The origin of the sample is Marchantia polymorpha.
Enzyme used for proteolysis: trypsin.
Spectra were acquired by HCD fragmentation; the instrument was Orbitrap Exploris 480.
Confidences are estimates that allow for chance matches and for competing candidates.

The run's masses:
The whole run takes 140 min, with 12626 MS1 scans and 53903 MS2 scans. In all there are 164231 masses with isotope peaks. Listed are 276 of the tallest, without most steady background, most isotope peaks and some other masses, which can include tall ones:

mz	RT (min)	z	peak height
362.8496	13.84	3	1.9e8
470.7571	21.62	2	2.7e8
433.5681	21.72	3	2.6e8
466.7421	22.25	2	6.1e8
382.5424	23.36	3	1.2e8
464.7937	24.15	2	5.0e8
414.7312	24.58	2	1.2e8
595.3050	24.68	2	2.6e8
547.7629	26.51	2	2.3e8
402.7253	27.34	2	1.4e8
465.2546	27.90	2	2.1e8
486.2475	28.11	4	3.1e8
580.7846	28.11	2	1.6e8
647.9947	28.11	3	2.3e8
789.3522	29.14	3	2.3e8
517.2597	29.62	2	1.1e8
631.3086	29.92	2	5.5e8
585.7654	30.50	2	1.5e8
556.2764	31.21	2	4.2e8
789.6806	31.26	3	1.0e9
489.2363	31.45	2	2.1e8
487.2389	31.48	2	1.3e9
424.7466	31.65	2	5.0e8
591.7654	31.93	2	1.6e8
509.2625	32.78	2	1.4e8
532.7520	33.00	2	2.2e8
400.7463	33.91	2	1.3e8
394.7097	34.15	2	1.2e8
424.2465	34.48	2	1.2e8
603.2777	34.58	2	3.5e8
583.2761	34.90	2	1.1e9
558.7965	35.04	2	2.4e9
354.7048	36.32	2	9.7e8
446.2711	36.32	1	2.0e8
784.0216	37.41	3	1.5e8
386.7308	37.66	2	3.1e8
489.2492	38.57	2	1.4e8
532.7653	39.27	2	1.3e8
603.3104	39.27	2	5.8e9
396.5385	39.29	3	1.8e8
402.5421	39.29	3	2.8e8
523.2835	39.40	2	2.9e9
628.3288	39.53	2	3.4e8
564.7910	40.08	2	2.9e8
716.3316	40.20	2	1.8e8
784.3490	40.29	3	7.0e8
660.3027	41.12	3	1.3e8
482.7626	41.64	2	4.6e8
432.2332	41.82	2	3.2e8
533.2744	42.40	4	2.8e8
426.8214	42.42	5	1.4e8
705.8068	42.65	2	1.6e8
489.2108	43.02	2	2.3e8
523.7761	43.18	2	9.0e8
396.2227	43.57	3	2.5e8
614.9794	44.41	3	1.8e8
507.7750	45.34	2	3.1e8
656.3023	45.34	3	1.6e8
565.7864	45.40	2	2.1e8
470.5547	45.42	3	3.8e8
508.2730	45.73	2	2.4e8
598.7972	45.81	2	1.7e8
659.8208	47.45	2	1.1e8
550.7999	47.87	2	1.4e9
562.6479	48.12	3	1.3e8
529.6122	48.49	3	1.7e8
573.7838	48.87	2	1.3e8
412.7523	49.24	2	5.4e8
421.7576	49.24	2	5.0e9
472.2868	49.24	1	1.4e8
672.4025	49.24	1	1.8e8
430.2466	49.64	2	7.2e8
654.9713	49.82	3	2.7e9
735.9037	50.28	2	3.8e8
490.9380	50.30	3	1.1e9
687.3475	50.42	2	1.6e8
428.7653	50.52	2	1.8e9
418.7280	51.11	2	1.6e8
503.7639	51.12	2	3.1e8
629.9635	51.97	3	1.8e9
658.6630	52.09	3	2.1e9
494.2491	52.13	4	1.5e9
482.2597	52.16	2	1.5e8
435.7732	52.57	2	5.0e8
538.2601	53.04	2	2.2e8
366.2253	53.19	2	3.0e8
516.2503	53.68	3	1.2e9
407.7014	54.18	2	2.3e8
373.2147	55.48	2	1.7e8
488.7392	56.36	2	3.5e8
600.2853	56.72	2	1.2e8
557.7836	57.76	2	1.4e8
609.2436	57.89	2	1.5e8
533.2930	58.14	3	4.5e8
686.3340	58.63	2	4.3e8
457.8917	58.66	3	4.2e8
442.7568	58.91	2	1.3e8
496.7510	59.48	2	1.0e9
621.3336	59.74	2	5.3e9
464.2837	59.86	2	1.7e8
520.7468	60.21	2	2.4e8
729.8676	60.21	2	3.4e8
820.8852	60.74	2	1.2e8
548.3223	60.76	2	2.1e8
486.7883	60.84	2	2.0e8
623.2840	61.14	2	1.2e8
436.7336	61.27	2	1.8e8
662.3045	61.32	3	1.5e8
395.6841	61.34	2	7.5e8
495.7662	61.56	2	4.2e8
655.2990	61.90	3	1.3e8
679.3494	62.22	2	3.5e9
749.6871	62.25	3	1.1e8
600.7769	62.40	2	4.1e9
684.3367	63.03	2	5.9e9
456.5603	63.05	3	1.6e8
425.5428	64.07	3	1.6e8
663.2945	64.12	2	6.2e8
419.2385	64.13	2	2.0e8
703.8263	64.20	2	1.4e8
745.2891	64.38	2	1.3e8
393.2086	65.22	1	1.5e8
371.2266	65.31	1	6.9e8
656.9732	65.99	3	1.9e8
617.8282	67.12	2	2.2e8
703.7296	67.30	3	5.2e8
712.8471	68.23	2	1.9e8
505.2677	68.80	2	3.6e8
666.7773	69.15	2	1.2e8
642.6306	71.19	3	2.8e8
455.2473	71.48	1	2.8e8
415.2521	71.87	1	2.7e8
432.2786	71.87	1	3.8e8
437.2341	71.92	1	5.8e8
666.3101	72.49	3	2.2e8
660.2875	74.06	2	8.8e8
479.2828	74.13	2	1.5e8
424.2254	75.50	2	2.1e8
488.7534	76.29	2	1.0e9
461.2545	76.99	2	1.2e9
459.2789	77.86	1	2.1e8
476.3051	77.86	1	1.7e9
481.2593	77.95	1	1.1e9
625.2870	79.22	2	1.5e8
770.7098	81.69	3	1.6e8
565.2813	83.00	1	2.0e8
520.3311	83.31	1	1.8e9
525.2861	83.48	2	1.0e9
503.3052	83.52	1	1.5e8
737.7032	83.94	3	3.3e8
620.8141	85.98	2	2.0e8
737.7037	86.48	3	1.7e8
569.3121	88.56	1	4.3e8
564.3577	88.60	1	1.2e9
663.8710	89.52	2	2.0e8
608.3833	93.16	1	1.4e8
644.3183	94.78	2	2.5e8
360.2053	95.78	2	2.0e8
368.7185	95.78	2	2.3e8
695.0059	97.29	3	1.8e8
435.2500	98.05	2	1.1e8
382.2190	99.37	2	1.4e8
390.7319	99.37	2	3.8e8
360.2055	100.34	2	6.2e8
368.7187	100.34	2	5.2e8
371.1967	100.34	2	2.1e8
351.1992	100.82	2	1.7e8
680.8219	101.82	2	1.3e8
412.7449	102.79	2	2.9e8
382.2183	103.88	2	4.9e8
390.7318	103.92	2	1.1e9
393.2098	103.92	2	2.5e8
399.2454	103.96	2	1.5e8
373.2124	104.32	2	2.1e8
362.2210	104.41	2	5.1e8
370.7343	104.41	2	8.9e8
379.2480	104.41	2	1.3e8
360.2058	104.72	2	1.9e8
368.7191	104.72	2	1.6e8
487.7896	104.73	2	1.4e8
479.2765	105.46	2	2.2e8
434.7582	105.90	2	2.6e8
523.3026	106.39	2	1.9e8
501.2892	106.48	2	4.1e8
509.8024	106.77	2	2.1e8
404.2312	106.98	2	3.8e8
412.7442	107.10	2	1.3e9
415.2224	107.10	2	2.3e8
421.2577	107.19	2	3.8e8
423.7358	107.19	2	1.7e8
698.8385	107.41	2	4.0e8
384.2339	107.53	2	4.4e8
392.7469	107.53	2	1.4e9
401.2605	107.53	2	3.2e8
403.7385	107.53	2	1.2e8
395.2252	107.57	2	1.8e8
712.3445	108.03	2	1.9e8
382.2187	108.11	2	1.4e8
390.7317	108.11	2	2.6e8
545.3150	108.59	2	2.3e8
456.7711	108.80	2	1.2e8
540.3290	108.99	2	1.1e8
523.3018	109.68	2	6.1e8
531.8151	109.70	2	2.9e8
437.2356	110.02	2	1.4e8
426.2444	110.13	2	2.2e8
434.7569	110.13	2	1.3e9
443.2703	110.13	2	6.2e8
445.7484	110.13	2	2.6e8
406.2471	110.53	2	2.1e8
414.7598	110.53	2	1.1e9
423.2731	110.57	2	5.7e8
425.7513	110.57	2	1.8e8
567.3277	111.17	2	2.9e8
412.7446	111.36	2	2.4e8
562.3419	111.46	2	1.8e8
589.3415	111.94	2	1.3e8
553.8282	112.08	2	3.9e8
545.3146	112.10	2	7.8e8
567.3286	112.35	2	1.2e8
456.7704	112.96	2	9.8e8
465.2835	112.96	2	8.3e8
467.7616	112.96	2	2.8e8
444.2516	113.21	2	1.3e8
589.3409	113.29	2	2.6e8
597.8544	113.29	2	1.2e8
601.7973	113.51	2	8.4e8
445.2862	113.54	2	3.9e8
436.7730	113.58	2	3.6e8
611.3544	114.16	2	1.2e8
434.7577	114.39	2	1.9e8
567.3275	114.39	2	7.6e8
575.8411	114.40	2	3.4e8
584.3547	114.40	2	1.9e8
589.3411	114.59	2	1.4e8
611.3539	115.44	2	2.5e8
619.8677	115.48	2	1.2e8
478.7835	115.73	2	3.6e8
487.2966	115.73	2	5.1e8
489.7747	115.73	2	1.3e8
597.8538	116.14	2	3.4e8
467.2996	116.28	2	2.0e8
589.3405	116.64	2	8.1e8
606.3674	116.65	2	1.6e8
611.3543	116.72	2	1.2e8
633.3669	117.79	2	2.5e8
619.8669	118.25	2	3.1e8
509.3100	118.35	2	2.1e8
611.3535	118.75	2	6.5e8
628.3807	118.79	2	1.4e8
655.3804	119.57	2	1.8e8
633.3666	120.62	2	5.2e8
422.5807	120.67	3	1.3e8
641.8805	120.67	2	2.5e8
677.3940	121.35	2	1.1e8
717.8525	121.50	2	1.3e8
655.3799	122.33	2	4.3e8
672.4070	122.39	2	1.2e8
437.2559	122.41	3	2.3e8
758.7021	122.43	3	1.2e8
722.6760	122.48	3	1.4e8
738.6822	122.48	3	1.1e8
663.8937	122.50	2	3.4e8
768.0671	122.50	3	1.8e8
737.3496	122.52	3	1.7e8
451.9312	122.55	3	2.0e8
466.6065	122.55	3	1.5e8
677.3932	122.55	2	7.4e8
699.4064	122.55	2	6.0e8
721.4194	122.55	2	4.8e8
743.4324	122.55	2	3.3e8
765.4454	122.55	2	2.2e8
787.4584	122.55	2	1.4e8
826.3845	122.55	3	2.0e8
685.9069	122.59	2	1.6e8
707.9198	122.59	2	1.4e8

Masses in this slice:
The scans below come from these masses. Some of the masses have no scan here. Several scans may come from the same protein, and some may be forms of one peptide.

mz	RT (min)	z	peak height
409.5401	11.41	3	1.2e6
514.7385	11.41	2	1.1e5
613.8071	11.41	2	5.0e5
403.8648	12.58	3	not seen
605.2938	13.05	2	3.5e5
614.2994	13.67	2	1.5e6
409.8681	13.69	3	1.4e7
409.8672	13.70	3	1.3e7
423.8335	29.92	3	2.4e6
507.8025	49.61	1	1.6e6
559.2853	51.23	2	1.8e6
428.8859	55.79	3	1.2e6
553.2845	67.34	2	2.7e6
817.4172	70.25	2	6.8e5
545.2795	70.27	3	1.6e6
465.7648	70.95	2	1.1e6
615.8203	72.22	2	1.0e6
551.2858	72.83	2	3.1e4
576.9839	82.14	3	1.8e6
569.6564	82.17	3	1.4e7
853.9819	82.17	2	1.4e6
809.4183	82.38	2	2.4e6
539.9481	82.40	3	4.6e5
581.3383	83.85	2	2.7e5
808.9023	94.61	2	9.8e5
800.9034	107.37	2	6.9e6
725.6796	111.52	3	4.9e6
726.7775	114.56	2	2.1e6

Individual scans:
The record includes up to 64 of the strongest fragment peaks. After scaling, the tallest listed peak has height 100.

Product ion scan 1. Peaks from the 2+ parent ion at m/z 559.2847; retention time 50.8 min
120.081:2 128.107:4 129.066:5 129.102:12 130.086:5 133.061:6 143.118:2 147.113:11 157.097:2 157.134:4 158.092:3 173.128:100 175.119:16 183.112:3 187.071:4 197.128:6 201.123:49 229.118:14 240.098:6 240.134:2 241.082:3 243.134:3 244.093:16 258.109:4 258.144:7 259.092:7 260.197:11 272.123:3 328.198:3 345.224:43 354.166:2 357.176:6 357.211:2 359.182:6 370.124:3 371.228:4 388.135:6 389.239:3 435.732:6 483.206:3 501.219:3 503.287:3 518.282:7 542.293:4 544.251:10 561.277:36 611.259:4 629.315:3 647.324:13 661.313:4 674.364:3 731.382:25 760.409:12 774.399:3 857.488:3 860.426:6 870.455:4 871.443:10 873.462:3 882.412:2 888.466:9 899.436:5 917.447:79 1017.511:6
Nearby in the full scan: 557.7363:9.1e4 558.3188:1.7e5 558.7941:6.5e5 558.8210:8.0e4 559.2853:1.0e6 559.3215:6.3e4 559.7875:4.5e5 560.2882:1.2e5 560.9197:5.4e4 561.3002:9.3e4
Assignments: y1+ (175.119) | y4+ (561.277) | y5+ (674.364) | y6+ (731.382) | y7+ (860.426) | y8+ (917.447) | b2+ (201.123) | b3+ (258.144) | y1-NH3+ (158.092) | y2-H2O+ (359.182) | y4-NH3+ (544.251) | y8-H2O+ (899.436) | b2-H2O+ (183.112) | b3-H2O+ (240.134) | a2+ (173.128) | int(VG-CO) (129.102) | int(VG) (157.097) | int(GE) (187.071) | int(GEG) (244.093) | int(GEGL) (357.176)
Assignment: TVGEGLPSW[+15.9949]R
Conf.: 70%
Protein: Uncharacterized protein (AXG93_399s1250, A0A176WL04), if the peptide is right

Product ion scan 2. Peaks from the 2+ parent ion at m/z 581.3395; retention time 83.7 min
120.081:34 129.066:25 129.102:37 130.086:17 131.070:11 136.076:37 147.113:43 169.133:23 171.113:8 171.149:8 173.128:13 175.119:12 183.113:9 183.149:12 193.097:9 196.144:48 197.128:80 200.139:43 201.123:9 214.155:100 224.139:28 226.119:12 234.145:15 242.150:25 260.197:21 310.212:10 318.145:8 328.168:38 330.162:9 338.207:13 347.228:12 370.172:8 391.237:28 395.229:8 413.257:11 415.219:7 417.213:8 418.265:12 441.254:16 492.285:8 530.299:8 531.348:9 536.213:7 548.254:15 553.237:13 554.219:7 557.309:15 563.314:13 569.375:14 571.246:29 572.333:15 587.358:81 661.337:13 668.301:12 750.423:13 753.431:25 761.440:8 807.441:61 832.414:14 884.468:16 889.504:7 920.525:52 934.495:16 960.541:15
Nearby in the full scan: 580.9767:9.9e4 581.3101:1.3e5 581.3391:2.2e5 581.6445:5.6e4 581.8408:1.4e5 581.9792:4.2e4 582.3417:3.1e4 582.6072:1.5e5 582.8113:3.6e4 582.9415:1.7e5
Assignments: y1+ (147.113) | y2+ (260.197) | y3+ (391.237) | y5+ (587.358) | y6+ (750.423) | y7+ (807.441) | y8+ (920.525) | b2+ (242.150) | y1-H2O+ (129.102) | y1-NH3+ (130.086) | b2-H2O+ (224.139) | b3-NH3+ (338.207) | b4-NH3+ (395.229) | b5-H2O+ (557.309) | b7-H2O+ (753.431) | b8-H2O+ (884.468) | a2+ (214.155) | precursor-H2O++ (572.333) | int(PV-CO) (169.133) | int(IG) (171.113) | int(PV) (197.128) | int(GYP) (318.145) | int(PVM) (328.168) | int(GYPV) (417.213) | int(PVMI) (441.254) | immonium Y (136.076)
Assignment: QIIGYPVMIK
Conf.: 99%
Protein: Uncharacterized protein (AXG93_399s1250, A0A176WL04)

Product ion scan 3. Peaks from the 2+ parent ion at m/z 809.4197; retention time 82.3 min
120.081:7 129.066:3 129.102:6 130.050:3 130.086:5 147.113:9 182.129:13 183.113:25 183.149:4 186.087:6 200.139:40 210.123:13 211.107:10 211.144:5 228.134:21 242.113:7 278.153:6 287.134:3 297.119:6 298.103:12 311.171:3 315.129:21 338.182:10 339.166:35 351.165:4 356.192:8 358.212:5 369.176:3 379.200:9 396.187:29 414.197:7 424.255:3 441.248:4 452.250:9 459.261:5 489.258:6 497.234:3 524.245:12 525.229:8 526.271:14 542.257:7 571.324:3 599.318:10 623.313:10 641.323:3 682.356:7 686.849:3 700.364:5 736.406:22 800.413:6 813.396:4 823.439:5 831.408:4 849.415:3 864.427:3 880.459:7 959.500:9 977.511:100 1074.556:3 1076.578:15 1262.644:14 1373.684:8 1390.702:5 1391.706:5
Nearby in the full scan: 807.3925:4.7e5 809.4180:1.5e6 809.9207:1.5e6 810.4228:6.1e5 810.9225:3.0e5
Assignments: y1+ (147.113) | y2+ (278.153) | y3+ (379.200) | y4+ (526.271) | y6+ (736.406) | y7+ (823.439) | y8+ (880.459) | y9+ (977.511) | y9++ (489.258) | y10+ (1076.578) | y12+ (1262.644) | y13+ (1390.702) | b2+ (228.134) | b3+ (356.192) | b5+ (542.257) | b6+ (641.323) | y1-H2O+ (129.102) | y1-NH3+ (130.086) | y9-H2O+ (959.500) | y13-NH3+ (1373.684) | y13-H2O++ (686.849) | b2-H2O+ (210.123) | b2-NH3+ (211.107) | b3-H2O+ (338.182) | b3-NH3+ (339.166) | b4-NH3+ (396.187) | b5-H2O+ (524.245) | b5-NH3+ (525.229) | b6-H2O+ (623.313) | b9-H2O+ (864.427) | b11-H2O+ (1074.556) | a2+ (200.139) | precursor-H2O++ (800.413) | int(PI-CO) (183.149) | int(QG) (186.087) | int(PI) (211.144) | int(PGS) (242.113) | int(QGE-H2O) (297.119) | int(QGE) (315.129) | int(PIF) (358.212) | int(VQGE) (414.197) | int(PGSPI) (452.250) | int(PIFT) (459.261) | int(PGSPIF) (599.318) | immonium F (120.081) | y13+ isotope (1391.706)
Assignment: QVQGEVPGSPIFTMK
Conf.: 99%
Protein: Uncharacterized protein (AXG93_399s1250, A0A176WL04)

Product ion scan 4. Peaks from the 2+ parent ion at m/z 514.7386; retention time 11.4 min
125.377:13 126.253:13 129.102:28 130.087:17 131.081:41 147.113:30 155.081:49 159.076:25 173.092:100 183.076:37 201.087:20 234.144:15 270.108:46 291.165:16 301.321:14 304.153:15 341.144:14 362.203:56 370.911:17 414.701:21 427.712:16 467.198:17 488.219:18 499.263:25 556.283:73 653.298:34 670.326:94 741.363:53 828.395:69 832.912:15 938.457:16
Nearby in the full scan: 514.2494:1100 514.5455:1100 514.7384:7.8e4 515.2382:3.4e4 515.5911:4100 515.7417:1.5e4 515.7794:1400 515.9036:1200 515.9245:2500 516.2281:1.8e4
Assignments: y1+ (147.113) | y2+ (234.144) | y3+ (291.165) | y4+ (362.203) | y5+ (499.263) | y6+ (556.283) | y7+ (670.326) | y8+ (741.363) | y9+ (828.395) | y9++ (414.701) | b2+ (201.087) | y1-H2O+ (129.102) | y1-NH3+ (130.087) | y7-NH3+ (653.298) | b2-H2O+ (183.076) | b3-H2O+ (270.108) | b4-H2O+ (341.144) | a2+ (173.092) | int(AS-CO) (131.081) | int(AS) (159.076)
Assignment: EASANGHAGSK
Conf.: 99%
Protein: Uncharacterized protein (AXG93_399s1250, A0A176WL04)

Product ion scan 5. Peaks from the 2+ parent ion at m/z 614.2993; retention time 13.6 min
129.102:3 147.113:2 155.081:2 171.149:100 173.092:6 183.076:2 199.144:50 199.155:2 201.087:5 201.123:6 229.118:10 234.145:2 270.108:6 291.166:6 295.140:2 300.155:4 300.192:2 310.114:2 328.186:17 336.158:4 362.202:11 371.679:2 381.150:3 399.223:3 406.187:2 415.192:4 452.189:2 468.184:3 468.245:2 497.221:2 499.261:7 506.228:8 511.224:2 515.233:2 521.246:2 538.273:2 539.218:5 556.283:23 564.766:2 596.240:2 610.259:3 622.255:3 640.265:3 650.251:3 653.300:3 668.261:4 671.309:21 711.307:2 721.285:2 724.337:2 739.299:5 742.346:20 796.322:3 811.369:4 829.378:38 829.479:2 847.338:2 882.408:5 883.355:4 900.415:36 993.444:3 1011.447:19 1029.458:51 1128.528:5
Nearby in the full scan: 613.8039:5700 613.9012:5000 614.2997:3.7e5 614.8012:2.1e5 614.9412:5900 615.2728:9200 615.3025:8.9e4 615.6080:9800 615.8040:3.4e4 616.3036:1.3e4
Against scan 4, the neutral mass is about 199.12 Da heavier. Recurring here: scan 4's y1+, y2+, y3+, y4+, y5+ and y6+.
Assignments: y1+ (147.113) | y2+ (234.145) | y3+ (291.166) | y4+ (362.202) | y5+ (499.261) | y6+ (556.283) | y7+ (671.309) | y7++ (336.158) | y8+ (742.346) | y8++ (371.679) | y9+ (829.378) | y9++ (415.192) | y10+ (900.415) | y11+ (1029.458) | y11++ (515.233) | y12+ (1128.528) | y12++ (564.766) | b2+ (199.144) | b3+ (328.186) | b4+ (399.223) | y1-H2O+ (129.102) | y6-H2O+ (538.273) | y7-H2O+ (653.300) | y8-H2O+ (724.337) | y9-H2O+ (811.369) | y9-H2O++ (406.187) | y10-H2O+ (882.408) | y11-H2O+ (1011.447) | y11-H2O++ (506.228) | b5-H2O+ (468.245) | a2+ (171.149) | a3+ (300.192) | int(EA-CO) (173.092) | int(EA-H2O) (183.076) | int(EA) (201.087) | int(VE-CO) (201.123) | int(VE) (229.118) | int(VEA) (300.155) | int(N[+0.9840]GH) (310.114) | int(AN[+0.9840]GH) (381.150)
Assignment: VVEASAN[+0.9840]GHAGSK
Conf.: 99%
Protein: Uncharacterized protein (AXG93_399s1250, A0A176WL04)

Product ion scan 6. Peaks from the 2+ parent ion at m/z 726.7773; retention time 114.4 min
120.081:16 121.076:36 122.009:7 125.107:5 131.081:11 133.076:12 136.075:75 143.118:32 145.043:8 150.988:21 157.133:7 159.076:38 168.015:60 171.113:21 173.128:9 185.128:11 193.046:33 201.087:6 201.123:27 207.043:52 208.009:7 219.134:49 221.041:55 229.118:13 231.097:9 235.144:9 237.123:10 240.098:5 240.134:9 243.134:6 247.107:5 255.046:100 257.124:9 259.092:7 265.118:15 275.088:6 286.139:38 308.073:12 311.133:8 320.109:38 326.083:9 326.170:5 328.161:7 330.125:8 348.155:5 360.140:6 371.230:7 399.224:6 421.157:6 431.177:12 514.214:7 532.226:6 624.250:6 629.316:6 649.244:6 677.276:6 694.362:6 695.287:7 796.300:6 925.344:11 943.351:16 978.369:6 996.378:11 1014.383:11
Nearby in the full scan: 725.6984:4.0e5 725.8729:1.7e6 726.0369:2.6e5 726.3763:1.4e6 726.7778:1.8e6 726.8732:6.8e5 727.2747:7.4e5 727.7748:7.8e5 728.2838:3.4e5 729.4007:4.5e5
Assignments: y1+ (168.015) | y2+ (255.046) | y3+ (326.083) | b2+ (221.041) | b3+ (320.109) | b8+ (943.351) | b9+ (1014.383) | y3-H2O+ (308.073) | y4-H2O+ (421.157) | b7-H2O+ (796.300) | b8-H2O+ (925.344) | b9-H2O+ (996.378) | a2+ (193.046) | int(AS-CO) (131.081) | int(AL-CO) (157.133) | int(AS) (159.076) | int(AL) (185.128) | int(EA) (201.087) | int(TE) (231.097) | int(YT-CO) (237.123) | int(YT-H2O) (247.107) | int(EE) (259.092) | int(YT) (265.118) | int(TEE) (360.140) | int(TEEA) (431.177) | immonium Y (136.075)
Assignment: AC[+45.9877]VYTTEEALASC[+45.9877]
Conf.: 99%
Protein: Uncharacterized protein (AXG93_399s1250, A0A176WL04)

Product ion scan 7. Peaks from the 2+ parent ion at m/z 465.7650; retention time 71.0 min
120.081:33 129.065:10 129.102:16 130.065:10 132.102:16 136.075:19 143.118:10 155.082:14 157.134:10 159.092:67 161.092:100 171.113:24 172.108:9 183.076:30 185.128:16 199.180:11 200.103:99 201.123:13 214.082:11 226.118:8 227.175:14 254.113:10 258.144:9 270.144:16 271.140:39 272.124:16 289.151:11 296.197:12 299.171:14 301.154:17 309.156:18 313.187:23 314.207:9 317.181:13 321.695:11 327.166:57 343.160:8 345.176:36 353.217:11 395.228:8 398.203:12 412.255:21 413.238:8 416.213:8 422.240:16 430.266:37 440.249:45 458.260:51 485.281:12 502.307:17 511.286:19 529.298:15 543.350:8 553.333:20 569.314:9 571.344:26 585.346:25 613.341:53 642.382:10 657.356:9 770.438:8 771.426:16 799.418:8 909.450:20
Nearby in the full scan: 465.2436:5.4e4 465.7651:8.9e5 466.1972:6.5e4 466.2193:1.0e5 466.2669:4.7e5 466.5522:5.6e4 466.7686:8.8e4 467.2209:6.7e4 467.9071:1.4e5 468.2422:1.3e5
Assignments: y2+ (161.092) | y3+ (289.151) | b2+ (171.113) | b3+ (258.144) | b4+ (345.176) | b5+ (458.260) | b6+ (571.344) | b7+ (642.382) | b8+ (770.438) | y3-H2O+ (271.140) | y3-NH3+ (272.124) | y4-NH3+ (343.160) | b4-H2O+ (327.166) | b5-H2O+ (440.249) | b6-H2O+ (553.333) | a2+ (143.118) | a4+ (317.181) | a5+ (430.266) | a6+ (543.350) | int(SII-H2O) (296.197) | int(IAQ) (313.187) | int(SII) (314.207)
Assignment: IGSSIIAQAA
Conf.: 99%
Protein: Uncharacterized protein (AXG93_399s1250, A0A176WL04)

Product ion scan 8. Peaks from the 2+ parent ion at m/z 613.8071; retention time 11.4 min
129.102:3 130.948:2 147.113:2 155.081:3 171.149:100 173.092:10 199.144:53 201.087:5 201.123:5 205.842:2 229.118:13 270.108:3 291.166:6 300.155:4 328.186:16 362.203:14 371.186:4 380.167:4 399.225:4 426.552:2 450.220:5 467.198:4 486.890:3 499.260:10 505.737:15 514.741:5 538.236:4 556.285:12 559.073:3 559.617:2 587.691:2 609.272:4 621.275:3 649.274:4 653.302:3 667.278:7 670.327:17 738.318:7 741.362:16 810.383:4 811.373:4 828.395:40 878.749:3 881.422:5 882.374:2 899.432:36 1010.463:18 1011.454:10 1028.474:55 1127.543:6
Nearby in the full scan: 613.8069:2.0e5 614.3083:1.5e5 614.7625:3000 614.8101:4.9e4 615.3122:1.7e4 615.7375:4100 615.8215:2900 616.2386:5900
Against scan 5, the neutral mass is about 0.98 Da lighter. Shared peaks include that scan's b2+, b3+, b4+, y1+, y3+, y4+, y5+ and y6+. Moved by the same mass, divided by the ion's charge: that scan's y7+ to 670.327, y8+ to 741.362, y8++ to 371.186, y9+ to 828.395, y10+ to 899.432.
Assignments: y1+ (147.113) | y3+ (291.166) | y4+ (362.203) | y5+ (499.260) | y6+ (556.285) | y7+ (670.327) | y8+ (741.362) | y8++ (371.186) | y9+ (828.395) | y10+ (899.432) | y10++ (450.220) | y11+ (1028.474) | y11++ (514.741) | y12+ (1127.543) | b2+ (199.144) | b3+ (328.186) | b4+ (399.225) | y1-H2O+ (129.102) | y7-NH3+ (653.302) | y9-H2O+ (810.383) | y9-NH3+ (811.373) | y10-H2O+ (881.422) | y11-H2O+ (1010.463) | y11-NH3+ (1011.454) | y11-H2O++ (505.737) | a2+ (171.149) | int(EA-CO) (173.092) | int(EA) (201.087) | int(VE-CO) (201.123) | int(VE) (229.118) | int(VEA) (300.155) | int(ANGH) (380.167)
Assignment: VVEASANGHAGSK
Conf.: 99%
Protein: Uncharacterized protein (AXG93_399s1250, A0A176WL04)

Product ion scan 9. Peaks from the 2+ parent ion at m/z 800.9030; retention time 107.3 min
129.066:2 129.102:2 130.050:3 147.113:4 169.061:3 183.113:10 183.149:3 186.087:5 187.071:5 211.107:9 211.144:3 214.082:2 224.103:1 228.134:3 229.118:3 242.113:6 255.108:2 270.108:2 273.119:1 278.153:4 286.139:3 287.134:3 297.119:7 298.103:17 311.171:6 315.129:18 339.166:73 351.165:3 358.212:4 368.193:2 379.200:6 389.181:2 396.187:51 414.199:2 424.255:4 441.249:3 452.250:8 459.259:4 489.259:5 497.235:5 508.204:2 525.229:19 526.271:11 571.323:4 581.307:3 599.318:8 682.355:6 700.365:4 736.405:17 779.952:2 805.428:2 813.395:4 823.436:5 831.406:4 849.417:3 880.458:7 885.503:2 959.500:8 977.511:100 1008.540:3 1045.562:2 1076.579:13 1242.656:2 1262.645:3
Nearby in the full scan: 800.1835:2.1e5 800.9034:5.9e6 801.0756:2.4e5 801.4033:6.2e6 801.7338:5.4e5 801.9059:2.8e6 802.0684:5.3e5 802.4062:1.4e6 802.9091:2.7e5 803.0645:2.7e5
Relative to scan 3, the neutral mass is about 17.03 Da lighter. The peaks in common include that scan's y4+, y6+, y7+, y8+, y9+, y9++, y10+ and y12+. Moved by the same mass: scan 3's b2+ to 211.107, b3+ to 339.166, b5+ to 525.229.
Assignments: y1+ (147.113) | y2+ (278.153) | y3+ (379.200) | y4+ (526.271) | y6+ (736.405) | y7+ (823.436) | y8+ (880.458) | y9+ (977.511) | y9++ (489.259) | y10+ (1076.579) | y12+ (1262.645) | b2+ (211.107) | b3+ (339.166) | b4+ (396.187) | b5+ (525.229) | y1-H2O+ (129.102) | y7-H2O+ (805.428) | y9-H2O+ (959.500) | b5-NH3+ (508.204) | a2+ (183.113) | a3+ (311.171) | a4+ (368.193) | a5+ (497.235) | int(GE-H2O) (169.061) | int(PI-CO) (183.149) | int(QG) (186.087) | int(GE) (187.071) | int(PI) (211.144) | int(PGS-H2O) (224.103) | int(VQ) (228.134) | int(EV) (229.118) | int(PGS) (242.113) | int(GEV) (286.139) | int(QGE-H2O) (297.119) | int(QGE) (315.129) | int(PIF) (358.212) | int(VQGE) (414.199) | int(PGSPI) (452.250) | int(PIFT) (459.259) | int(PGSPIF) (599.318)
Assignment: [-17.0265]-QVQGEVPGSPIFTMK
Conf.: 99%
Protein: Uncharacterized protein (AXG93_399s1250, A0A176WL04)

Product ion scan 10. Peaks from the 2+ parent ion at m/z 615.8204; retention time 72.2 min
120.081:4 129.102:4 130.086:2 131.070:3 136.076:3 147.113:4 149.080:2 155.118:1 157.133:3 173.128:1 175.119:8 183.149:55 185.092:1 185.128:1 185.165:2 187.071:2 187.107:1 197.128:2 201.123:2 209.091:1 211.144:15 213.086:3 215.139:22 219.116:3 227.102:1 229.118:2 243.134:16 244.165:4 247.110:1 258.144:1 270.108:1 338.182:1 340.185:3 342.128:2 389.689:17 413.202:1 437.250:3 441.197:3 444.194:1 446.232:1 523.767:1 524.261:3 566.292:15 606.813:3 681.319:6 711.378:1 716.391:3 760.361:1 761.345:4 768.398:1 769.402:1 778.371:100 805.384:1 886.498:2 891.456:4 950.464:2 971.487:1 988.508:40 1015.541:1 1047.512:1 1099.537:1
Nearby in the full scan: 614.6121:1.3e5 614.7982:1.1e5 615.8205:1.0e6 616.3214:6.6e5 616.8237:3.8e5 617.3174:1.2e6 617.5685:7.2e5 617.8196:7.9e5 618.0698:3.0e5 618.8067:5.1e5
Assignments: y1+ (175.119) | y2+ (338.182) | y3+ (437.250) | y4+ (566.292) | y5+ (681.319) | y6+ (778.371) | y6++ (389.689) | y7+ (891.456) | y7++ (446.232) | y8+ (988.508) | b2+ (243.134) | b3+ (340.185) | y6-H2O+ (760.361) | y6-NH3+ (761.345) | y8-NH3+ (971.487) | y9-H2O+ (1099.537) | a2+ (215.139) | precursor-H2O++ (606.813) | int(PI-CO) (183.149) | int(PD-CO) (185.092) | int(EV-CO) (201.123) | int(EP-H2O) (209.091) | int(PI) (211.144) | int(PD) (213.086) | int(EP) (227.102) | int(EV) (229.118) | int(PDE) (342.128) | int(PDEV) (441.197) | immonium Y (136.076)
Assignment: LEPIPDEVYR
Conf.: 99%
Protein: Uncharacterized protein (AXG93_399s1250, A0A176WL04)

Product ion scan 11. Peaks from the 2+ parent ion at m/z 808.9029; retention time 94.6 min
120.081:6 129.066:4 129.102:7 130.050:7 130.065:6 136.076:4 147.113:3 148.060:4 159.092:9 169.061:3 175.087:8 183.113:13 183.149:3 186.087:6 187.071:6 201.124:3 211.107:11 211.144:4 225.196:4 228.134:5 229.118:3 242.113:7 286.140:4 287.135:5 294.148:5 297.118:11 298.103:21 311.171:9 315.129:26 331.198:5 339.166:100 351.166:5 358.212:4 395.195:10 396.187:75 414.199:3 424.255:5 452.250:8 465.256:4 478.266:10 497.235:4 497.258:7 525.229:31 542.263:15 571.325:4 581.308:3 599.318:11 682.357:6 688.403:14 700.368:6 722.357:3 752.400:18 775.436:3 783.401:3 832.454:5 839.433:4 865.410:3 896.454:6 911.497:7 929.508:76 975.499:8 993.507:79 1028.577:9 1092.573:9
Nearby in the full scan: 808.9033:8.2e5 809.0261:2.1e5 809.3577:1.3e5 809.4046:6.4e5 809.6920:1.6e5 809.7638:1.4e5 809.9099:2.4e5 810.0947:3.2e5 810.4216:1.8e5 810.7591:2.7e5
Compared with scan 9, the neutral mass is about 16.00 Da heavier. The peaks in common include scan 9's b2+, b3+, b4+, b5+ and y1+. Moved by the same mass: scan 9's y2+ to 294.148, y3+ to 395.195, y4+ to 542.263, y6+ to 752.400, y7+ to 839.433.
Assignments: y1+ (147.113) | y2+ (294.148) | y3+ (395.195) | y4+ (542.263) | y6+ (752.400) | y7+ (839.433) | y8+ (896.454) | y9+ (993.507) | y9++ (497.258) | y10+ (1092.573) | b2+ (211.107) | b3+ (339.166) | b4+ (396.187) | b5+ (525.229) | b9+ (865.410) | y1-H2O+ (129.102) | y3-CH4SO+ (331.198) | y4-CH4SO+ (478.266) | y6-CH4SO+ (688.403) | y7-CH4SO+ (775.436) | y8-CH4SO+ (832.454) | y9-CH4SO+ (929.508) | y9-H2O+ (975.499) | y9-CH4SO++ (465.256) | y10-CH4SO+ (1028.577) | a2+ (183.113) | a3+ (311.171) | a5+ (497.235) | int(GE-H2O) (169.061) | int(PI-CO) (183.149) | int(QG) (186.087) | int(GE) (187.071) | int(EV-CO) (201.124) | int(PI) (211.144) | int(VQ) (228.134) | int(EV) (229.118) | int(PGS) (242.113) | int(GEV) (286.140) | int(QGE-H2O) (297.118) | int(QGE) (315.129) | int(PIF) (358.212) | int(VQGE) (414.199) | int(PGSPI) (452.250) | int(PGSPIF) (599.318) | immonium F (120.081)
Assignment: [-17.0265]-QVQGEVPGSPIFTM[+15.9949]K
Conf.: 99%
Protein: Uncharacterized protein (AXG93_399s1250, A0A176WL04)

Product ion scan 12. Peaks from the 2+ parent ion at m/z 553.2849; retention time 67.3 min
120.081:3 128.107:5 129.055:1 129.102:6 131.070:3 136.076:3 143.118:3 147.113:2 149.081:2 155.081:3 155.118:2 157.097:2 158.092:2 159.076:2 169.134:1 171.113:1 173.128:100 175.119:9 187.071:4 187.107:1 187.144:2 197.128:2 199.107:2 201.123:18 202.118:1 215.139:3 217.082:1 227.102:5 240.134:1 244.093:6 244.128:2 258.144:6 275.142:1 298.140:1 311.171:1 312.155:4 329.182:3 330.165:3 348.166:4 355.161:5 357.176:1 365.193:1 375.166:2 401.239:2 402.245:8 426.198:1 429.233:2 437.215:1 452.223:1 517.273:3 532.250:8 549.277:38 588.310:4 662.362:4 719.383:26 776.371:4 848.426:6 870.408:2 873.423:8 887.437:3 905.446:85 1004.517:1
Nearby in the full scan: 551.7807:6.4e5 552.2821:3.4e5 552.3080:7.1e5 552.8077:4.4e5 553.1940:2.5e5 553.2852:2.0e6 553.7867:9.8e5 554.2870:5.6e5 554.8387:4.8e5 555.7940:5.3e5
Assignments: y1+ (175.119) | y2+ (365.193) | y3+ (452.223) | y4+ (549.277) | y5+ (662.362) | y6+ (719.383) | y7+ (848.426) | y8+ (905.446) | y9+ (1004.517) | b2+ (201.123) | b3+ (258.144) | y1-NH3+ (158.092) | y2-NH3+ (348.166) | y4-NH3+ (532.250) | y8-H2O+ (887.437) | b3-H2O+ (240.134) | b5-H2O+ (426.198) | a2+ (173.128) | int(VG-CO) (129.102) | int(GL-CO) (143.118) | int(VG) (157.097) | int(GE-CO) (159.076) | int(GL) (171.113) | int(GE) (187.071) | int(GEG) (244.093) | int(GEGL) (357.176) | int(PSW[+3.9949]) (375.166)
Assignment: TVGEGLPSW[+3.9949]R
Conf.: 90%
Protein: Uncharacterized protein (AXG93_399s1250, A0A176WL04)

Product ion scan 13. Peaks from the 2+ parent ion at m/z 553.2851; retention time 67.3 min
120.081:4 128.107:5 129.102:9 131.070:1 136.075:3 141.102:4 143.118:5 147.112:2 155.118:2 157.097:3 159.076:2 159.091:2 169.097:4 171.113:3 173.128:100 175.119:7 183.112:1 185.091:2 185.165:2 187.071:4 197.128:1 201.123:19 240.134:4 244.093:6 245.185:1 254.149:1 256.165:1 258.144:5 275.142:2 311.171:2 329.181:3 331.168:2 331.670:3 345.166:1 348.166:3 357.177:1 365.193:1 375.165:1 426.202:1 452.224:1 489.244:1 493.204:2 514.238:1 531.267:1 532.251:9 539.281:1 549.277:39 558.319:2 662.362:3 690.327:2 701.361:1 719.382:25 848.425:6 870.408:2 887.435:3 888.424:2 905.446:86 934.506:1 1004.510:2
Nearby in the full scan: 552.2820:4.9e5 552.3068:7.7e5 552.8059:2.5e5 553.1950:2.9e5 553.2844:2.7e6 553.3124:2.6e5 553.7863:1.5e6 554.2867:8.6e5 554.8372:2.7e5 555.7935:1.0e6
Same precursor as scan 12 and at about the same time. Recurring here: that scan's y2+, y3+, y4+, y5+, y6+, y7+, y8+ and y9+.
Assignments: y1+ (175.119) | y2+ (365.193) | y3+ (452.224) | y4+ (549.277) | y5+ (662.362) | y6+ (719.382) | y7+ (848.425) | y8+ (905.446) | y9+ (1004.510) | b2+ (201.123) | b3+ (258.144) | y2-NH3+ (348.166) | y4-H2O+ (531.267) | y4-NH3+ (532.251) | y8-H2O+ (887.435) | y8-NH3+ (888.424) | b2-H2O+ (183.112) | b3-H2O+ (240.134) | b5-H2O+ (426.202) | b6-H2O+ (539.281) | a2+ (173.128) | int(VG-CO) (129.102) | int(GL-CO) (143.118) | int(VG) (157.097) | int(GE-CO) (159.076) | int(GL) (171.113) | int(PS) (185.091) | int(GE) (187.071) | int(GEG) (244.093) | int(GEGL) (357.177) | int(PSW[+3.9949]) (375.165) | immonium W (159.091)
Assignment: TVGEGLPSW[+3.9949]R
Conf.: 90%
Protein: Uncharacterized protein (AXG93_399s1250, A0A176WL04)

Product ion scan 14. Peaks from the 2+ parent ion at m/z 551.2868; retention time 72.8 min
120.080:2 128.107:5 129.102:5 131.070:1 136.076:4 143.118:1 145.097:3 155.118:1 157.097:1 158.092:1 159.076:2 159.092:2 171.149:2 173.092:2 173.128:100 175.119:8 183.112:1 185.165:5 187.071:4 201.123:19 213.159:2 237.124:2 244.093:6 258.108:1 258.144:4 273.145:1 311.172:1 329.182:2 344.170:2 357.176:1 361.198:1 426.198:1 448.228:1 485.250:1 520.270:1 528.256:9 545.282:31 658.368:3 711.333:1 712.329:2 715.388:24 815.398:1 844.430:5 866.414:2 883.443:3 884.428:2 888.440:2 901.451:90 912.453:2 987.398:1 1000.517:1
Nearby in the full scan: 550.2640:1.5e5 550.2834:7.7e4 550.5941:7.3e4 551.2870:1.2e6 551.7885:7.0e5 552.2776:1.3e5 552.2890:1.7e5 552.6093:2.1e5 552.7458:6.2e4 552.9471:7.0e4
Compared with scan 12, this peptide measures about 4.00 Da lighter. Recurring here: scan 12's b2+, b3+ and y1+. Shifted by that mass: scan 12's y2+ to 361.198, y3+ to 448.228, y4+ to 545.282, y5+ to 658.368, y6+ to 715.388.
Assignments: y1+ (175.119) | y2+ (361.198) | y3+ (448.228) | y4+ (545.282) | y5+ (658.368) | y6+ (715.388) | y7+ (844.430) | y8+ (901.451) | y9+ (1000.517) | b2+ (201.123) | b3+ (258.144) | y1-NH3+ (158.092) | y2-NH3+ (344.170) | y4-NH3+ (528.256) | y8-H2O+ (883.443) | y8-NH3+ (884.428) | b2-H2O+ (183.112) | b5-H2O+ (426.198) | a2+ (173.128) | int(VG-CO) (129.102) | int(VG) (157.097) | int(GE-CO) (159.076) | int(GE) (187.071) | int(GEG) (244.093) | int(GEGL) (357.176) | immonium W (159.092)
Assignment: TVGEGLPSWR
Conf.: 99%
Protein: Uncharacterized protein (AXG93_399s1250, A0A176WL04)

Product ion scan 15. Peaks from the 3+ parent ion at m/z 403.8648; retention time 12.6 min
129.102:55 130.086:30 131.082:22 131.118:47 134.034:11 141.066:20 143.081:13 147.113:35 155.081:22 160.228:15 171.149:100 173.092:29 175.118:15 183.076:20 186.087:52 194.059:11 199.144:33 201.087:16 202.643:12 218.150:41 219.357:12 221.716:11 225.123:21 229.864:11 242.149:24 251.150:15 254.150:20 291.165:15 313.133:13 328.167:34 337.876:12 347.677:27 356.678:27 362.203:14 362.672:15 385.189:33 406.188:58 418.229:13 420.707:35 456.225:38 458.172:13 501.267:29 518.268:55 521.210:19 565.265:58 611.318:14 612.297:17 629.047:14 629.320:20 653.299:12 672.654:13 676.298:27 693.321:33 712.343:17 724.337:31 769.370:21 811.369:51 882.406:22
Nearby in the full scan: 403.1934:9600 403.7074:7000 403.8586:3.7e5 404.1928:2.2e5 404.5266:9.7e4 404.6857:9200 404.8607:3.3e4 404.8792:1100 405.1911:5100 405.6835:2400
Relative to scan 8, this peptide measures about 17.03 Da lighter. Shared peaks include scan 8's b2+, y1+, y3+ and y4+. Moved by the same mass, divided by the ion's charge: scan 8's y7+ to 653.299, y8+ to 724.337, y8++ to 362.672, y9+ to 811.369, y10+ to 882.406.
Assignments: y1+ (147.113) | y3+ (291.165) | y4+ (362.203) | y7+ (653.299) | y8+ (724.337) | y8++ (362.672) | y9+ (811.369) | y9++ (406.188) | y10+ (882.406) | b2+ (199.144) | y1-H2O+ (129.102) | y1-NH3+ (130.086) | y4-NH3++ (173.092) | b8-H2O+ (693.321) | a2+ (171.149)
Assignment: VVEASAN[-17.0265]GHAGSK
Conf.: 70%
Protein: Uncharacterized protein (AXG93_399s1250, A0A176WL04), if the peptide is right

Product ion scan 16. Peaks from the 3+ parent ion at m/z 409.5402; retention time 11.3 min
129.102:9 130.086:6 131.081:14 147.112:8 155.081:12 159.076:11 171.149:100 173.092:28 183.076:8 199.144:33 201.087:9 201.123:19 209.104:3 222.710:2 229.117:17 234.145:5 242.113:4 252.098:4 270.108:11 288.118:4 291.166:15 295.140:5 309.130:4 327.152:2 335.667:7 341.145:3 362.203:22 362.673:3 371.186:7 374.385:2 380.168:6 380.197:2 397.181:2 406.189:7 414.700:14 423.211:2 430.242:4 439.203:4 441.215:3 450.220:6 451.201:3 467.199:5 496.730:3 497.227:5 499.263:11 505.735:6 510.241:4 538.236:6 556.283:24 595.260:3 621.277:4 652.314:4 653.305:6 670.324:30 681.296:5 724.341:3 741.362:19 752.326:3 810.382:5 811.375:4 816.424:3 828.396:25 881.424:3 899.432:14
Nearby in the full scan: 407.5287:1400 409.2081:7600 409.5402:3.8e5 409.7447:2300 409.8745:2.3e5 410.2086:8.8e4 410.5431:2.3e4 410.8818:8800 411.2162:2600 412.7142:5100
Same neutral mass as scan 8, at another charge and at about the same time. The peaks in common include that scan's y5+, y6+, y7+, y8+, y8++, y9+, y10+ and y10++.
Assignments: y1+ (147.112) | y2+ (234.145) | y3+ (291.166) | y4+ (362.203) | y5+ (499.263) | y6+ (556.283) | y7+ (670.324) | y7++ (335.667) | y8+ (741.362) | y8++ (371.186) | y9+ (828.396) | y9++ (414.700) | y10+ (899.432) | y10++ (450.220) | b2+ (199.144) | y1-H2O+ (129.102) | y1-NH3+ (130.086) | y4-NH3++ (173.092) | y7-H2O+ (652.314) | y7-NH3+ (653.305) | y7-NH3++ (327.152) | y8-NH3+ (724.341) | y8-NH3++ (362.673) | y9-H2O+ (810.382) | y9-NH3+ (811.375) | y9-NH3++ (406.189) | y10-H2O+ (881.424) | y10-H2O++ (441.215) | y11-H2O++ (505.735) | a2+ (171.149) | int(AS-CO) (131.081) | int(AS) (159.076) | int(EA-H2O) (183.076) | int(EA) (201.087) | int(VE-CO) (201.123) | int(HA) (209.104) | int(VE) (229.117) | int(EAS-H2O) (270.108) | int(EAS) (288.118) | int(NGH) (309.130) | int(ANGH) (380.168)
Assignment: VVEASANGHAGSK
Conf.: 99%
Protein: Uncharacterized protein (AXG93_399s1250, A0A176WL04)

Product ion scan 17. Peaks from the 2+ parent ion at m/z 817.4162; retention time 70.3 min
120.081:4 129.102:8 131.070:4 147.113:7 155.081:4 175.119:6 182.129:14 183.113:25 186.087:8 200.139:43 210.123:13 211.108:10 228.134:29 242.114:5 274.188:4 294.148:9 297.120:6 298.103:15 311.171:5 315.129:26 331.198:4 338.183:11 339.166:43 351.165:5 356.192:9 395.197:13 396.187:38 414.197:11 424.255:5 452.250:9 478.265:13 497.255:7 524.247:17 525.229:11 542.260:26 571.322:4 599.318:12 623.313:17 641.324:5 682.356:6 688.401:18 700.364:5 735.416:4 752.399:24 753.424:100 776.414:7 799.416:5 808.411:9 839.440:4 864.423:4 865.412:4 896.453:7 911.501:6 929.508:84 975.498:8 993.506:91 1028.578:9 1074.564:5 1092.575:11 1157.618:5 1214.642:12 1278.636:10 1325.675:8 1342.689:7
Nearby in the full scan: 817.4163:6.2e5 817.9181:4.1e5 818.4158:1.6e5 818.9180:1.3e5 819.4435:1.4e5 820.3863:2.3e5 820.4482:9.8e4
Compared with scan 3, this peptide measures about 15.99 Da heavier. The peaks in common include that scan's b2+, b3+, b5+, b6+ and y1+. Moved by the same mass: that scan's y2+ to 294.148, y3+ to 395.197, y6+ to 752.399, y7+ to 839.440, y8+ to 896.453.
Assignments: y1+ (147.113) | y2+ (294.148) | y3+ (395.197) | y6+ (752.399) | y7+ (839.440) | y8+ (896.453) | y9+ (993.506) | y9++ (497.255) | y12+ (1278.636) | b2+ (228.134) | b3+ (356.192) | b5+ (542.260) | b6+ (641.324) | b11+ (1092.575) | y1-H2O+ (129.102) | y3-CH4SO+ (331.198) | y4-CH4SO+ (478.265) | y6-CH4SO+ (688.401) | y9-CH4SO+ (929.508) | y9-H2O+ (975.498) | y10-CH4SO+ (1028.578) | y11-CH4SO+ (1157.618) | y12-CH4SO+ (1214.642) | b2-H2O+ (210.123) | b2-NH3+ (211.108) | b3-H2O+ (338.183) | b3-NH3+ (339.166) | b4-NH3+ (396.187) | b5-H2O+ (524.247) | b5-NH3+ (525.229) | b6-H2O+ (623.313) | b9-H2O+ (864.423) | b9-NH3+ (865.412) | b11-H2O+ (1074.564) | a2+ (200.139) | precursor-H2O++ (808.411) | int(PG) (155.081) | int(QG) (186.087) | int(PGS) (242.114) | int(QGE-H2O) (297.120) | int(QGE) (315.129) | int(VQGE) (414.197) | int(PGSPI) (452.250) | int(PGSPIF) (599.318) | immonium F (120.081)
Assignment: QVQGEVPGSPIFTM[+15.9949]K
Conf.: 99%
Protein: Uncharacterized protein (AXG93_399s1250, A0A176WL04)

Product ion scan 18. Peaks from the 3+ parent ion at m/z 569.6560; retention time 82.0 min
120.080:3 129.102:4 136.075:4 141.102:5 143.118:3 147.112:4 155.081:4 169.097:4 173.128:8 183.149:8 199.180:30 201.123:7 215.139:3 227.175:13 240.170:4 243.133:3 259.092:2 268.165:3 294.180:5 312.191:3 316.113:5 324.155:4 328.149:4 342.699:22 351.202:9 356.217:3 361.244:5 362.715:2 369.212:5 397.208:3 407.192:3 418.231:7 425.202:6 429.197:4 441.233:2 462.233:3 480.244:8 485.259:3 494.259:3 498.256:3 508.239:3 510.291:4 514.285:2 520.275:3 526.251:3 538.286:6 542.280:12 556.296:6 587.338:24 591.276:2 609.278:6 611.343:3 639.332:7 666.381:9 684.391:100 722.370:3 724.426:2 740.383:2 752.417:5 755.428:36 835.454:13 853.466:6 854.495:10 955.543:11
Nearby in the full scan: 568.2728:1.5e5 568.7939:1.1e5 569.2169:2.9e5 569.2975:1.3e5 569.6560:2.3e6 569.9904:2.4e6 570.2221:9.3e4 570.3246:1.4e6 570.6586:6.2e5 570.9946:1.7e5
Assignments: y1+ (147.112) | y3+ (361.244) | y5+ (587.338) | y6+ (684.391) | y6++ (342.699) | y7+ (755.428) | y8+ (854.495) | y9+ (955.543) | b2+ (227.175) | b3+ (356.217) | b4+ (485.259) | b5+ (542.280) | b6+ (639.332) | b7+ (752.417) | b8+ (853.466) | y1-H2O+ (129.102) | y6-H2O+ (666.381) | y7-H2O++ (369.212) | b8-H2O+ (835.454) | a2+ (199.180) | a5+ (514.285) | a6+ (611.343) | a7+ (724.426) | int(AP-CO) (141.102) | int(GP) (155.081) | int(AP) (169.097) | int(TV-CO) (173.128) | int(TV) (201.123) | int(IT) (215.139) | int(IE) (243.133) | int(EE) (259.092) | int(GPI) (268.165) | int(PIT-H2O) (294.180) | int(PIT) (312.191) | int(EEG) (316.113) | int(PPE) (324.155) | int(PET) (328.149) | int(EGPI) (397.208) | int(PPET) (425.202) | int(IEEG) (429.197) | int(PETI) (441.233) | int(PPETI) (538.286)
Assignment: IIEEGPITVAPPETIK
Conf.: 99%
Protein: Uncharacterized protein (AXG93_399s1250, A0A176WL04)

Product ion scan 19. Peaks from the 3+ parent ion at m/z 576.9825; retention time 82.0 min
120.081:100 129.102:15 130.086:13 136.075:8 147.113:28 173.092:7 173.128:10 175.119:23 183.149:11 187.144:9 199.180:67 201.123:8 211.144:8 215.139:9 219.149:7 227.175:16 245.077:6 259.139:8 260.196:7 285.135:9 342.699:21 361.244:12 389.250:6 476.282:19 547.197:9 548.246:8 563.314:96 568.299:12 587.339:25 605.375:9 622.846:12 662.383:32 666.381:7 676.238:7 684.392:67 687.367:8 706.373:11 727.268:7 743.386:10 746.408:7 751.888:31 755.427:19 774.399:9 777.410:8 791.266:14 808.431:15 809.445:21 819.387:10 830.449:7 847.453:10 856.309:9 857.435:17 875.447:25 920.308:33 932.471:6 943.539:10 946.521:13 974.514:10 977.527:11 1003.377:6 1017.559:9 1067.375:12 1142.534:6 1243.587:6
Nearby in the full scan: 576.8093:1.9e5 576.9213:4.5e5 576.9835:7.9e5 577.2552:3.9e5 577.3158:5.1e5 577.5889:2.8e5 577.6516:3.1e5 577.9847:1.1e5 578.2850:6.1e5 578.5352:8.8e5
Compared with scan 18, this peptide measures about 21.98 Da heavier. Shared peaks include scan 18's b2+, y1+, y3+, y5+, y6+, y6++ and y7+. Moved by the same mass: that scan's b7+ to 774.399, b8+ to 875.447.
Assignments: y1+ (147.113) | y2+ (260.196) | y3+ (361.244) | y5+ (587.339) | y6+ (684.392) | y6++ (342.699) | y7+ (755.427) | y13++ (687.367) | y14++ (751.888) | y15++ (808.431) | b2+ (227.175) | b7+ (774.399) | b8+ (875.447) | b9+ (974.514) | y1-H2O+ (129.102) | y1-NH3+ (130.086) | y6-H2O+ (666.381) | b8-H2O+ (857.435) | a2+ (199.180) | a7+ (746.408) | a8+ (847.453) | a9+ (946.521)
Assignment: IIEEGPITVAPPETIK and a sodium ion in place of a proton (+21.982 Da), position not fixed by the fragments
Conf.: 90%
Protein: Uncharacterized protein (AXG93_399s1250, A0A176WL04)

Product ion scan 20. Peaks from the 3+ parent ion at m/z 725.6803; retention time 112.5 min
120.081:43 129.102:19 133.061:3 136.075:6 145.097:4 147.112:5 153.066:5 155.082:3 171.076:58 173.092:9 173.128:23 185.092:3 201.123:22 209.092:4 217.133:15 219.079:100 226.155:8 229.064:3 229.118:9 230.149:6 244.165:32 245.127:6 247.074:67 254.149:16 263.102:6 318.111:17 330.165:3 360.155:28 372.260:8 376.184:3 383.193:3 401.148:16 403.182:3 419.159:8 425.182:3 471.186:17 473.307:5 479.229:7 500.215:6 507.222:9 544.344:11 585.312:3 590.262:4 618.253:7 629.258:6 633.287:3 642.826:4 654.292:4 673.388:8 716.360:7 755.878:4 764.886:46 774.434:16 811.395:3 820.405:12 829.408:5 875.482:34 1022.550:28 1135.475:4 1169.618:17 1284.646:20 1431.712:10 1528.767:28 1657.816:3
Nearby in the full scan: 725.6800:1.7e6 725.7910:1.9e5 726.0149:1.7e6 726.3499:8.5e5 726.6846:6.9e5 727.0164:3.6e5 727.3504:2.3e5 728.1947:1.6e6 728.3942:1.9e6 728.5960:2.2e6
Assignments: y1+ (147.112) | y2+ (244.165) | y3+ (372.260) | y4+ (473.307) | y5+ (544.344) | y6+ (673.388) | y7+ (774.434) | y8+ (875.482) | y9+ (1022.550) | y10+ (1169.618) | y10++ (585.312) | y11+ (1284.646) | y11++ (642.826) | y12+ (1431.712) | y12++ (716.360) | y13+ (1528.767) | y13++ (764.886) | y14+ (1657.816) | y14++ (829.408) | b2+ (247.074) | b3+ (318.111) | b4+ (419.159) | y1-H2O+ (129.102) | y2-H2O+ (226.155) | y13-H2O++ (755.878) | y14-H2O++ (820.405) | b2-H2O+ (229.064) | b4-H2O+ (401.148) | b5-H2O+ (500.215) | b6-H2O+ (629.258) | b10-H2O+ (1135.475) | a2+ (219.079) | int(AT-CO) (145.097) | int(AT-H2O) (155.082) | int(AT) (173.092) | int(TV-CO) (173.128) | int(TV) (201.123) | int(PF-CO) (217.133) | int(VE) (229.118) | int(TK) (230.149) | int(PF) (245.127) | int(FD) (263.102) | int(TVE) (330.165) | int(PFD) (360.155) | int(TTEA) (403.182) | int(PFDF) (507.222) | int(PFDFF) (654.292) | immonium F (120.081)
Assignment: DMATVEPFDFFTTEATKPK
Conf.: 99%
Protein: Uncharacterized protein (AXG93_399s1250, A0A176WL04)

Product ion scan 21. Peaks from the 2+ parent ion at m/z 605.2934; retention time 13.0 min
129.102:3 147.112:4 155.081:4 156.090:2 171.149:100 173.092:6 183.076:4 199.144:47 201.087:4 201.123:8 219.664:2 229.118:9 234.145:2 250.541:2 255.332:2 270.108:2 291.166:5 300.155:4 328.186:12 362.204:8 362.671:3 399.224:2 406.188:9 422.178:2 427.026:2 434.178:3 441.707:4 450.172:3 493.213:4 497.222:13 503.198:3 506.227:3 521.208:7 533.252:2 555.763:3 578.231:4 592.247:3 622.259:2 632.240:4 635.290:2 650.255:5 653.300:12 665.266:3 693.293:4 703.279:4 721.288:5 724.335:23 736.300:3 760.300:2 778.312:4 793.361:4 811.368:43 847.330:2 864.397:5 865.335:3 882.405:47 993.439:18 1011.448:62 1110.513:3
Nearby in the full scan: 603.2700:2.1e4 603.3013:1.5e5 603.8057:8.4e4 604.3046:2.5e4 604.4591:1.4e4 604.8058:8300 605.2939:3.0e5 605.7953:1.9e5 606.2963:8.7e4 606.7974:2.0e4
Against scan 16, this peptide measures about 17.03 Da lighter. Shared peaks include scan 16's b2+, y1+, y2+, y3+ and y4+. Moved by the same mass, divided by the ion's charge: that scan's y7+ to 653.300, y8+ to 724.335, y8++ to 362.671, y9+ to 811.368, y9++ to 406.188.
Assignments: y1+ (147.112) | y2+ (234.145) | y3+ (291.166) | y4+ (362.204) | y7+ (653.300) | y8+ (724.335) | y8++ (362.671) | y9+ (811.368) | y9++ (406.188) | y10+ (882.405) | y10++ (441.707) | y11+ (1011.448) | y11++ (506.227) | y12+ (1110.513) | y12++ (555.763) | b2+ (199.144) | b3+ (328.186) | b4+ (399.224) | y1-H2O+ (129.102) | y7-H2O+ (635.290) | y9-H2O+ (793.361) | y10-H2O+ (864.397) | y11-H2O+ (993.439) | y11-H2O++ (497.222) | a2+ (171.149) | int(EA-CO) (173.092) | int(EA-H2O) (183.076) | int(EA) (201.087) | int(VE-CO) (201.123) | int(VE) (229.118) | int(VEA) (300.155)
Assignment: VVEASAN[-17.0265]GHAGSK
Conf.: 70%
Protein: Uncharacterized protein (AXG93_399s1250, A0A176WL04), if the peptide is right

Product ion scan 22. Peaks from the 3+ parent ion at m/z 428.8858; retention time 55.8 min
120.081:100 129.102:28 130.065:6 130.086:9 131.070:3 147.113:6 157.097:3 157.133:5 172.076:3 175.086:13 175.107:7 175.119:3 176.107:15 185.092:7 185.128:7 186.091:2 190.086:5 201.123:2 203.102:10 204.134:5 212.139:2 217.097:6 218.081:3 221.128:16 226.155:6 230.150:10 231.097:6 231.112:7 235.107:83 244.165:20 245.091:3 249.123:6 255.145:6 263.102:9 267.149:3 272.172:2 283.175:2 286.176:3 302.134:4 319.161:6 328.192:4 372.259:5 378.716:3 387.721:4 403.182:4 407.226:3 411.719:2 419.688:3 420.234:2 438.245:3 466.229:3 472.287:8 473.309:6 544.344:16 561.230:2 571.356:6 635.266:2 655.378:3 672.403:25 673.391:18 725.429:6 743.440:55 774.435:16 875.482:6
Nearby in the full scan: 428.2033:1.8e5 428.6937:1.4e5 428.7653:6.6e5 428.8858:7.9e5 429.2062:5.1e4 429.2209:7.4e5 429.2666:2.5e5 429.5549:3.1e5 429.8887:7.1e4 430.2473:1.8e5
Compared with scan 20, the neutral mass is about 890.38 Da lighter. The peaks in common include that scan's y1+, y2+, y3+, y4+, y5+, y6+, y7+ and y8+.
Assignments: y1+ (147.113) | y2+ (244.165) | y3+ (372.259) | y4+ (473.309) | y5+ (544.344) | y6+ (673.391) | y7+ (774.435) | y7++ (387.721) | y8+ (875.482) | y8++ (438.245) | b2+ (263.102) | y1-H2O+ (129.102) | y1-NH3+ (130.086) | y2-H2O+ (226.155) | y6-H2O+ (655.378) | y6-H2O++ (328.192) | y7-H2O++ (378.716) | b2-H2O+ (245.091) | a2+ (235.107) | int(TT-CO) (175.107) | int(TT-H2O) (185.092) | int(TT) (203.102) | int(TK-H2O) (212.139) | int(FT-CO) (221.128) | int(TK) (230.150) | int(TE) (231.097) | int(FT-H2O) (231.112) | int(FT) (249.123) | int(TEA) (302.134) | int(TTEA) (403.182) | immonium F (120.081)
Assignment: DFFTTEATKPK
Conf.: 99%
Protein: Uncharacterized protein (AXG93_399s1250, A0A176WL04)

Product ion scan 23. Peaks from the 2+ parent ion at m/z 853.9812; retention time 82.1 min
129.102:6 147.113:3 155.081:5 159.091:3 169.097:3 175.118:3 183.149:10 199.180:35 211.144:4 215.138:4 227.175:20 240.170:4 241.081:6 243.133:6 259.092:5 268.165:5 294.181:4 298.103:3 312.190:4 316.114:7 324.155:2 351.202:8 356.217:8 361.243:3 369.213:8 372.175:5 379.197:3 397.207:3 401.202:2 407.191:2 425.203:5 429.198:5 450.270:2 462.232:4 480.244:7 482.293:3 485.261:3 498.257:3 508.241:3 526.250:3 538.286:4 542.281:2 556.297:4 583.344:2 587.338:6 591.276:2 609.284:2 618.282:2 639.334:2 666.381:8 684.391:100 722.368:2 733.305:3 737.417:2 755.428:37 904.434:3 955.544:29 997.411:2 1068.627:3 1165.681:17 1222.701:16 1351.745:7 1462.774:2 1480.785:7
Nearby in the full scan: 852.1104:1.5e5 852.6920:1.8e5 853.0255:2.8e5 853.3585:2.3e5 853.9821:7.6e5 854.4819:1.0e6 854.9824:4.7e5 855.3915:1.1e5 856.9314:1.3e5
Same neutral mass as scan 18, in a different charge state and at about the same time. Recurring here: scan 18's b5+, b6+, y1+, y3+, y5+, y6+, y7+ and y9+.
Assignments: y1+ (147.113) | y3+ (361.243) | y5+ (587.338) | y6+ (684.391) | y7+ (755.428) | y9+ (955.544) | y10+ (1068.627) | y11+ (1165.681) | y11++ (583.344) | y12+ (1222.701) | y13+ (1351.745) | y14+ (1480.785) | b2+ (227.175) | b3+ (356.217) | b4+ (485.261) | b5+ (542.281) | b6+ (639.334) | y1-H2O+ (129.102) | y6-H2O+ (666.381) | y7-H2O+ (737.417) | y14-H2O+ (1462.774) | a2+ (199.180) | int(GP) (155.081) | int(AP) (169.097) | int(PI-CO) (183.149) | int(PI) (211.144) | int(IT) (215.138) | int(EE-H2O) (241.081) | int(IE) (243.133) | int(EE) (259.092) | int(GPI) (268.165) | int(PIT-H2O) (294.181) | int(EEG-H2O) (298.103) | int(PIT) (312.190) | int(EEG) (316.114) | int(PPE) (324.155) | int(GPIT) (369.213) | int(IEE) (372.175) | int(EGPI) (397.207) | int(PPET) (425.203) | int(IEEG) (429.198) | int(PITVA) (482.293) | int(PPETI) (538.286)
Assignment: IIEEGPITVAPPETIK
Conf.: 99%
Protein: Uncharacterized protein (AXG93_399s1250, A0A176WL04)

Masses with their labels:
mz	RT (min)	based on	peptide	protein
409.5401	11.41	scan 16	VVEASANGHAGSK	Uncharacterized protein (A0A176WL04)
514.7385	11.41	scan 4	EASANGHAGSK	Uncharacterized protein (A0A176WL04)
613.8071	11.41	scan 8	VVEASANGHAGSK	Uncharacterized protein (A0A176WL04)
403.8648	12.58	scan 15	VVEASAN[-17.0265]GHAGSK (uncertain)	Uncharacterized protein (A0A176WL04), if the peptide is right
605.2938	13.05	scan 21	VVEASAN[-17.0265]GHAGSK (uncertain)	Uncharacterized protein (A0A176WL04), if the peptide is right
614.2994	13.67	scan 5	VVEASAN[+0.9840]GHAGSK	Uncharacterized protein (A0A176WL04)
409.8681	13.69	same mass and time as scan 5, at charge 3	VVEASAN[+0.9840]GHAGSK	Uncharacterized protein (A0A176WL04)
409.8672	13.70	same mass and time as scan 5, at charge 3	VVEASAN[+0.9840]GHAGSK	Uncharacterized protein (A0A176WL04)
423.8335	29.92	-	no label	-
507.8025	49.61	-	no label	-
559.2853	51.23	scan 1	TVGEGLPSW[+15.9949]R (uncertain)	Uncharacterized protein (A0A176WL04), if the peptide is right
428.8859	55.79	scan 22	DFFTTEATKPK	Uncharacterized protein (A0A176WL04)
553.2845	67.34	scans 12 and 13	TVGEGLPSW[+3.9949]R	Uncharacterized protein (A0A176WL04)
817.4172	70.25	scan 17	QVQGEVPGSPIFTM[+15.9949]K	Uncharacterized protein (A0A176WL04)
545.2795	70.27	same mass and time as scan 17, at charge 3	QVQGEVPGSPIFTM[+15.9949]K	Uncharacterized protein (A0A176WL04)
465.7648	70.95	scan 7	IGSSIIAQAA	Uncharacterized protein (A0A176WL04)
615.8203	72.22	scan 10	LEPIPDEVYR	Uncharacterized protein (A0A176WL04)
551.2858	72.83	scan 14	TVGEGLPSWR	Uncharacterized protein (A0A176WL04)
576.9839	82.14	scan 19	IIEEGPITVAPPETIK and a sodium ion in place of a proton (+21.982 Da), position not fixed by the fragments	Uncharacterized protein (A0A176WL04)
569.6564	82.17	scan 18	IIEEGPITVAPPETIK	Uncharacterized protein (A0A176WL04)
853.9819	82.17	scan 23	IIEEGPITVAPPETIK	Uncharacterized protein (A0A176WL04)
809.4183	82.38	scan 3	QVQGEVPGSPIFTMK	Uncharacterized protein (A0A176WL04)
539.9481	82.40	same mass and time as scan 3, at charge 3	QVQGEVPGSPIFTMK	Uncharacterized protein (A0A176WL04)
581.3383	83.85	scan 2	QIIGYPVMIK	Uncharacterized protein (A0A176WL04)
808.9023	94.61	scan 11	[-17.0265]-QVQGEVPGSPIFTM[+15.9949]K	Uncharacterized protein (A0A176WL04)
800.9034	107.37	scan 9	[-17.0265]-QVQGEVPGSPIFTMK	Uncharacterized protein (A0A176WL04)
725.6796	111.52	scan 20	DMATVEPFDFFTTEATKPK	Uncharacterized protein (A0A176WL04)
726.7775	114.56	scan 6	AC[+45.9877]VYTTEEALASC[+45.9877]	Uncharacterized protein (A0A176WL04)

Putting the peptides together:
- Scans 2, 3, 4, 5, 6, 7, 8, 9, 10, 11, 12, 13, 14, 16, 17, 18, 19, 20, 22 and 23: 11 peptides of Uncharacterized protein (AXG93_399s1250, A0A176WL04). These scans cover residues 2-14, 161-170, 190-199, 201-223, 248-262, 299-314 and 396-424 of its 2243 residues. Scans 1, 15 and 21 may belong here too.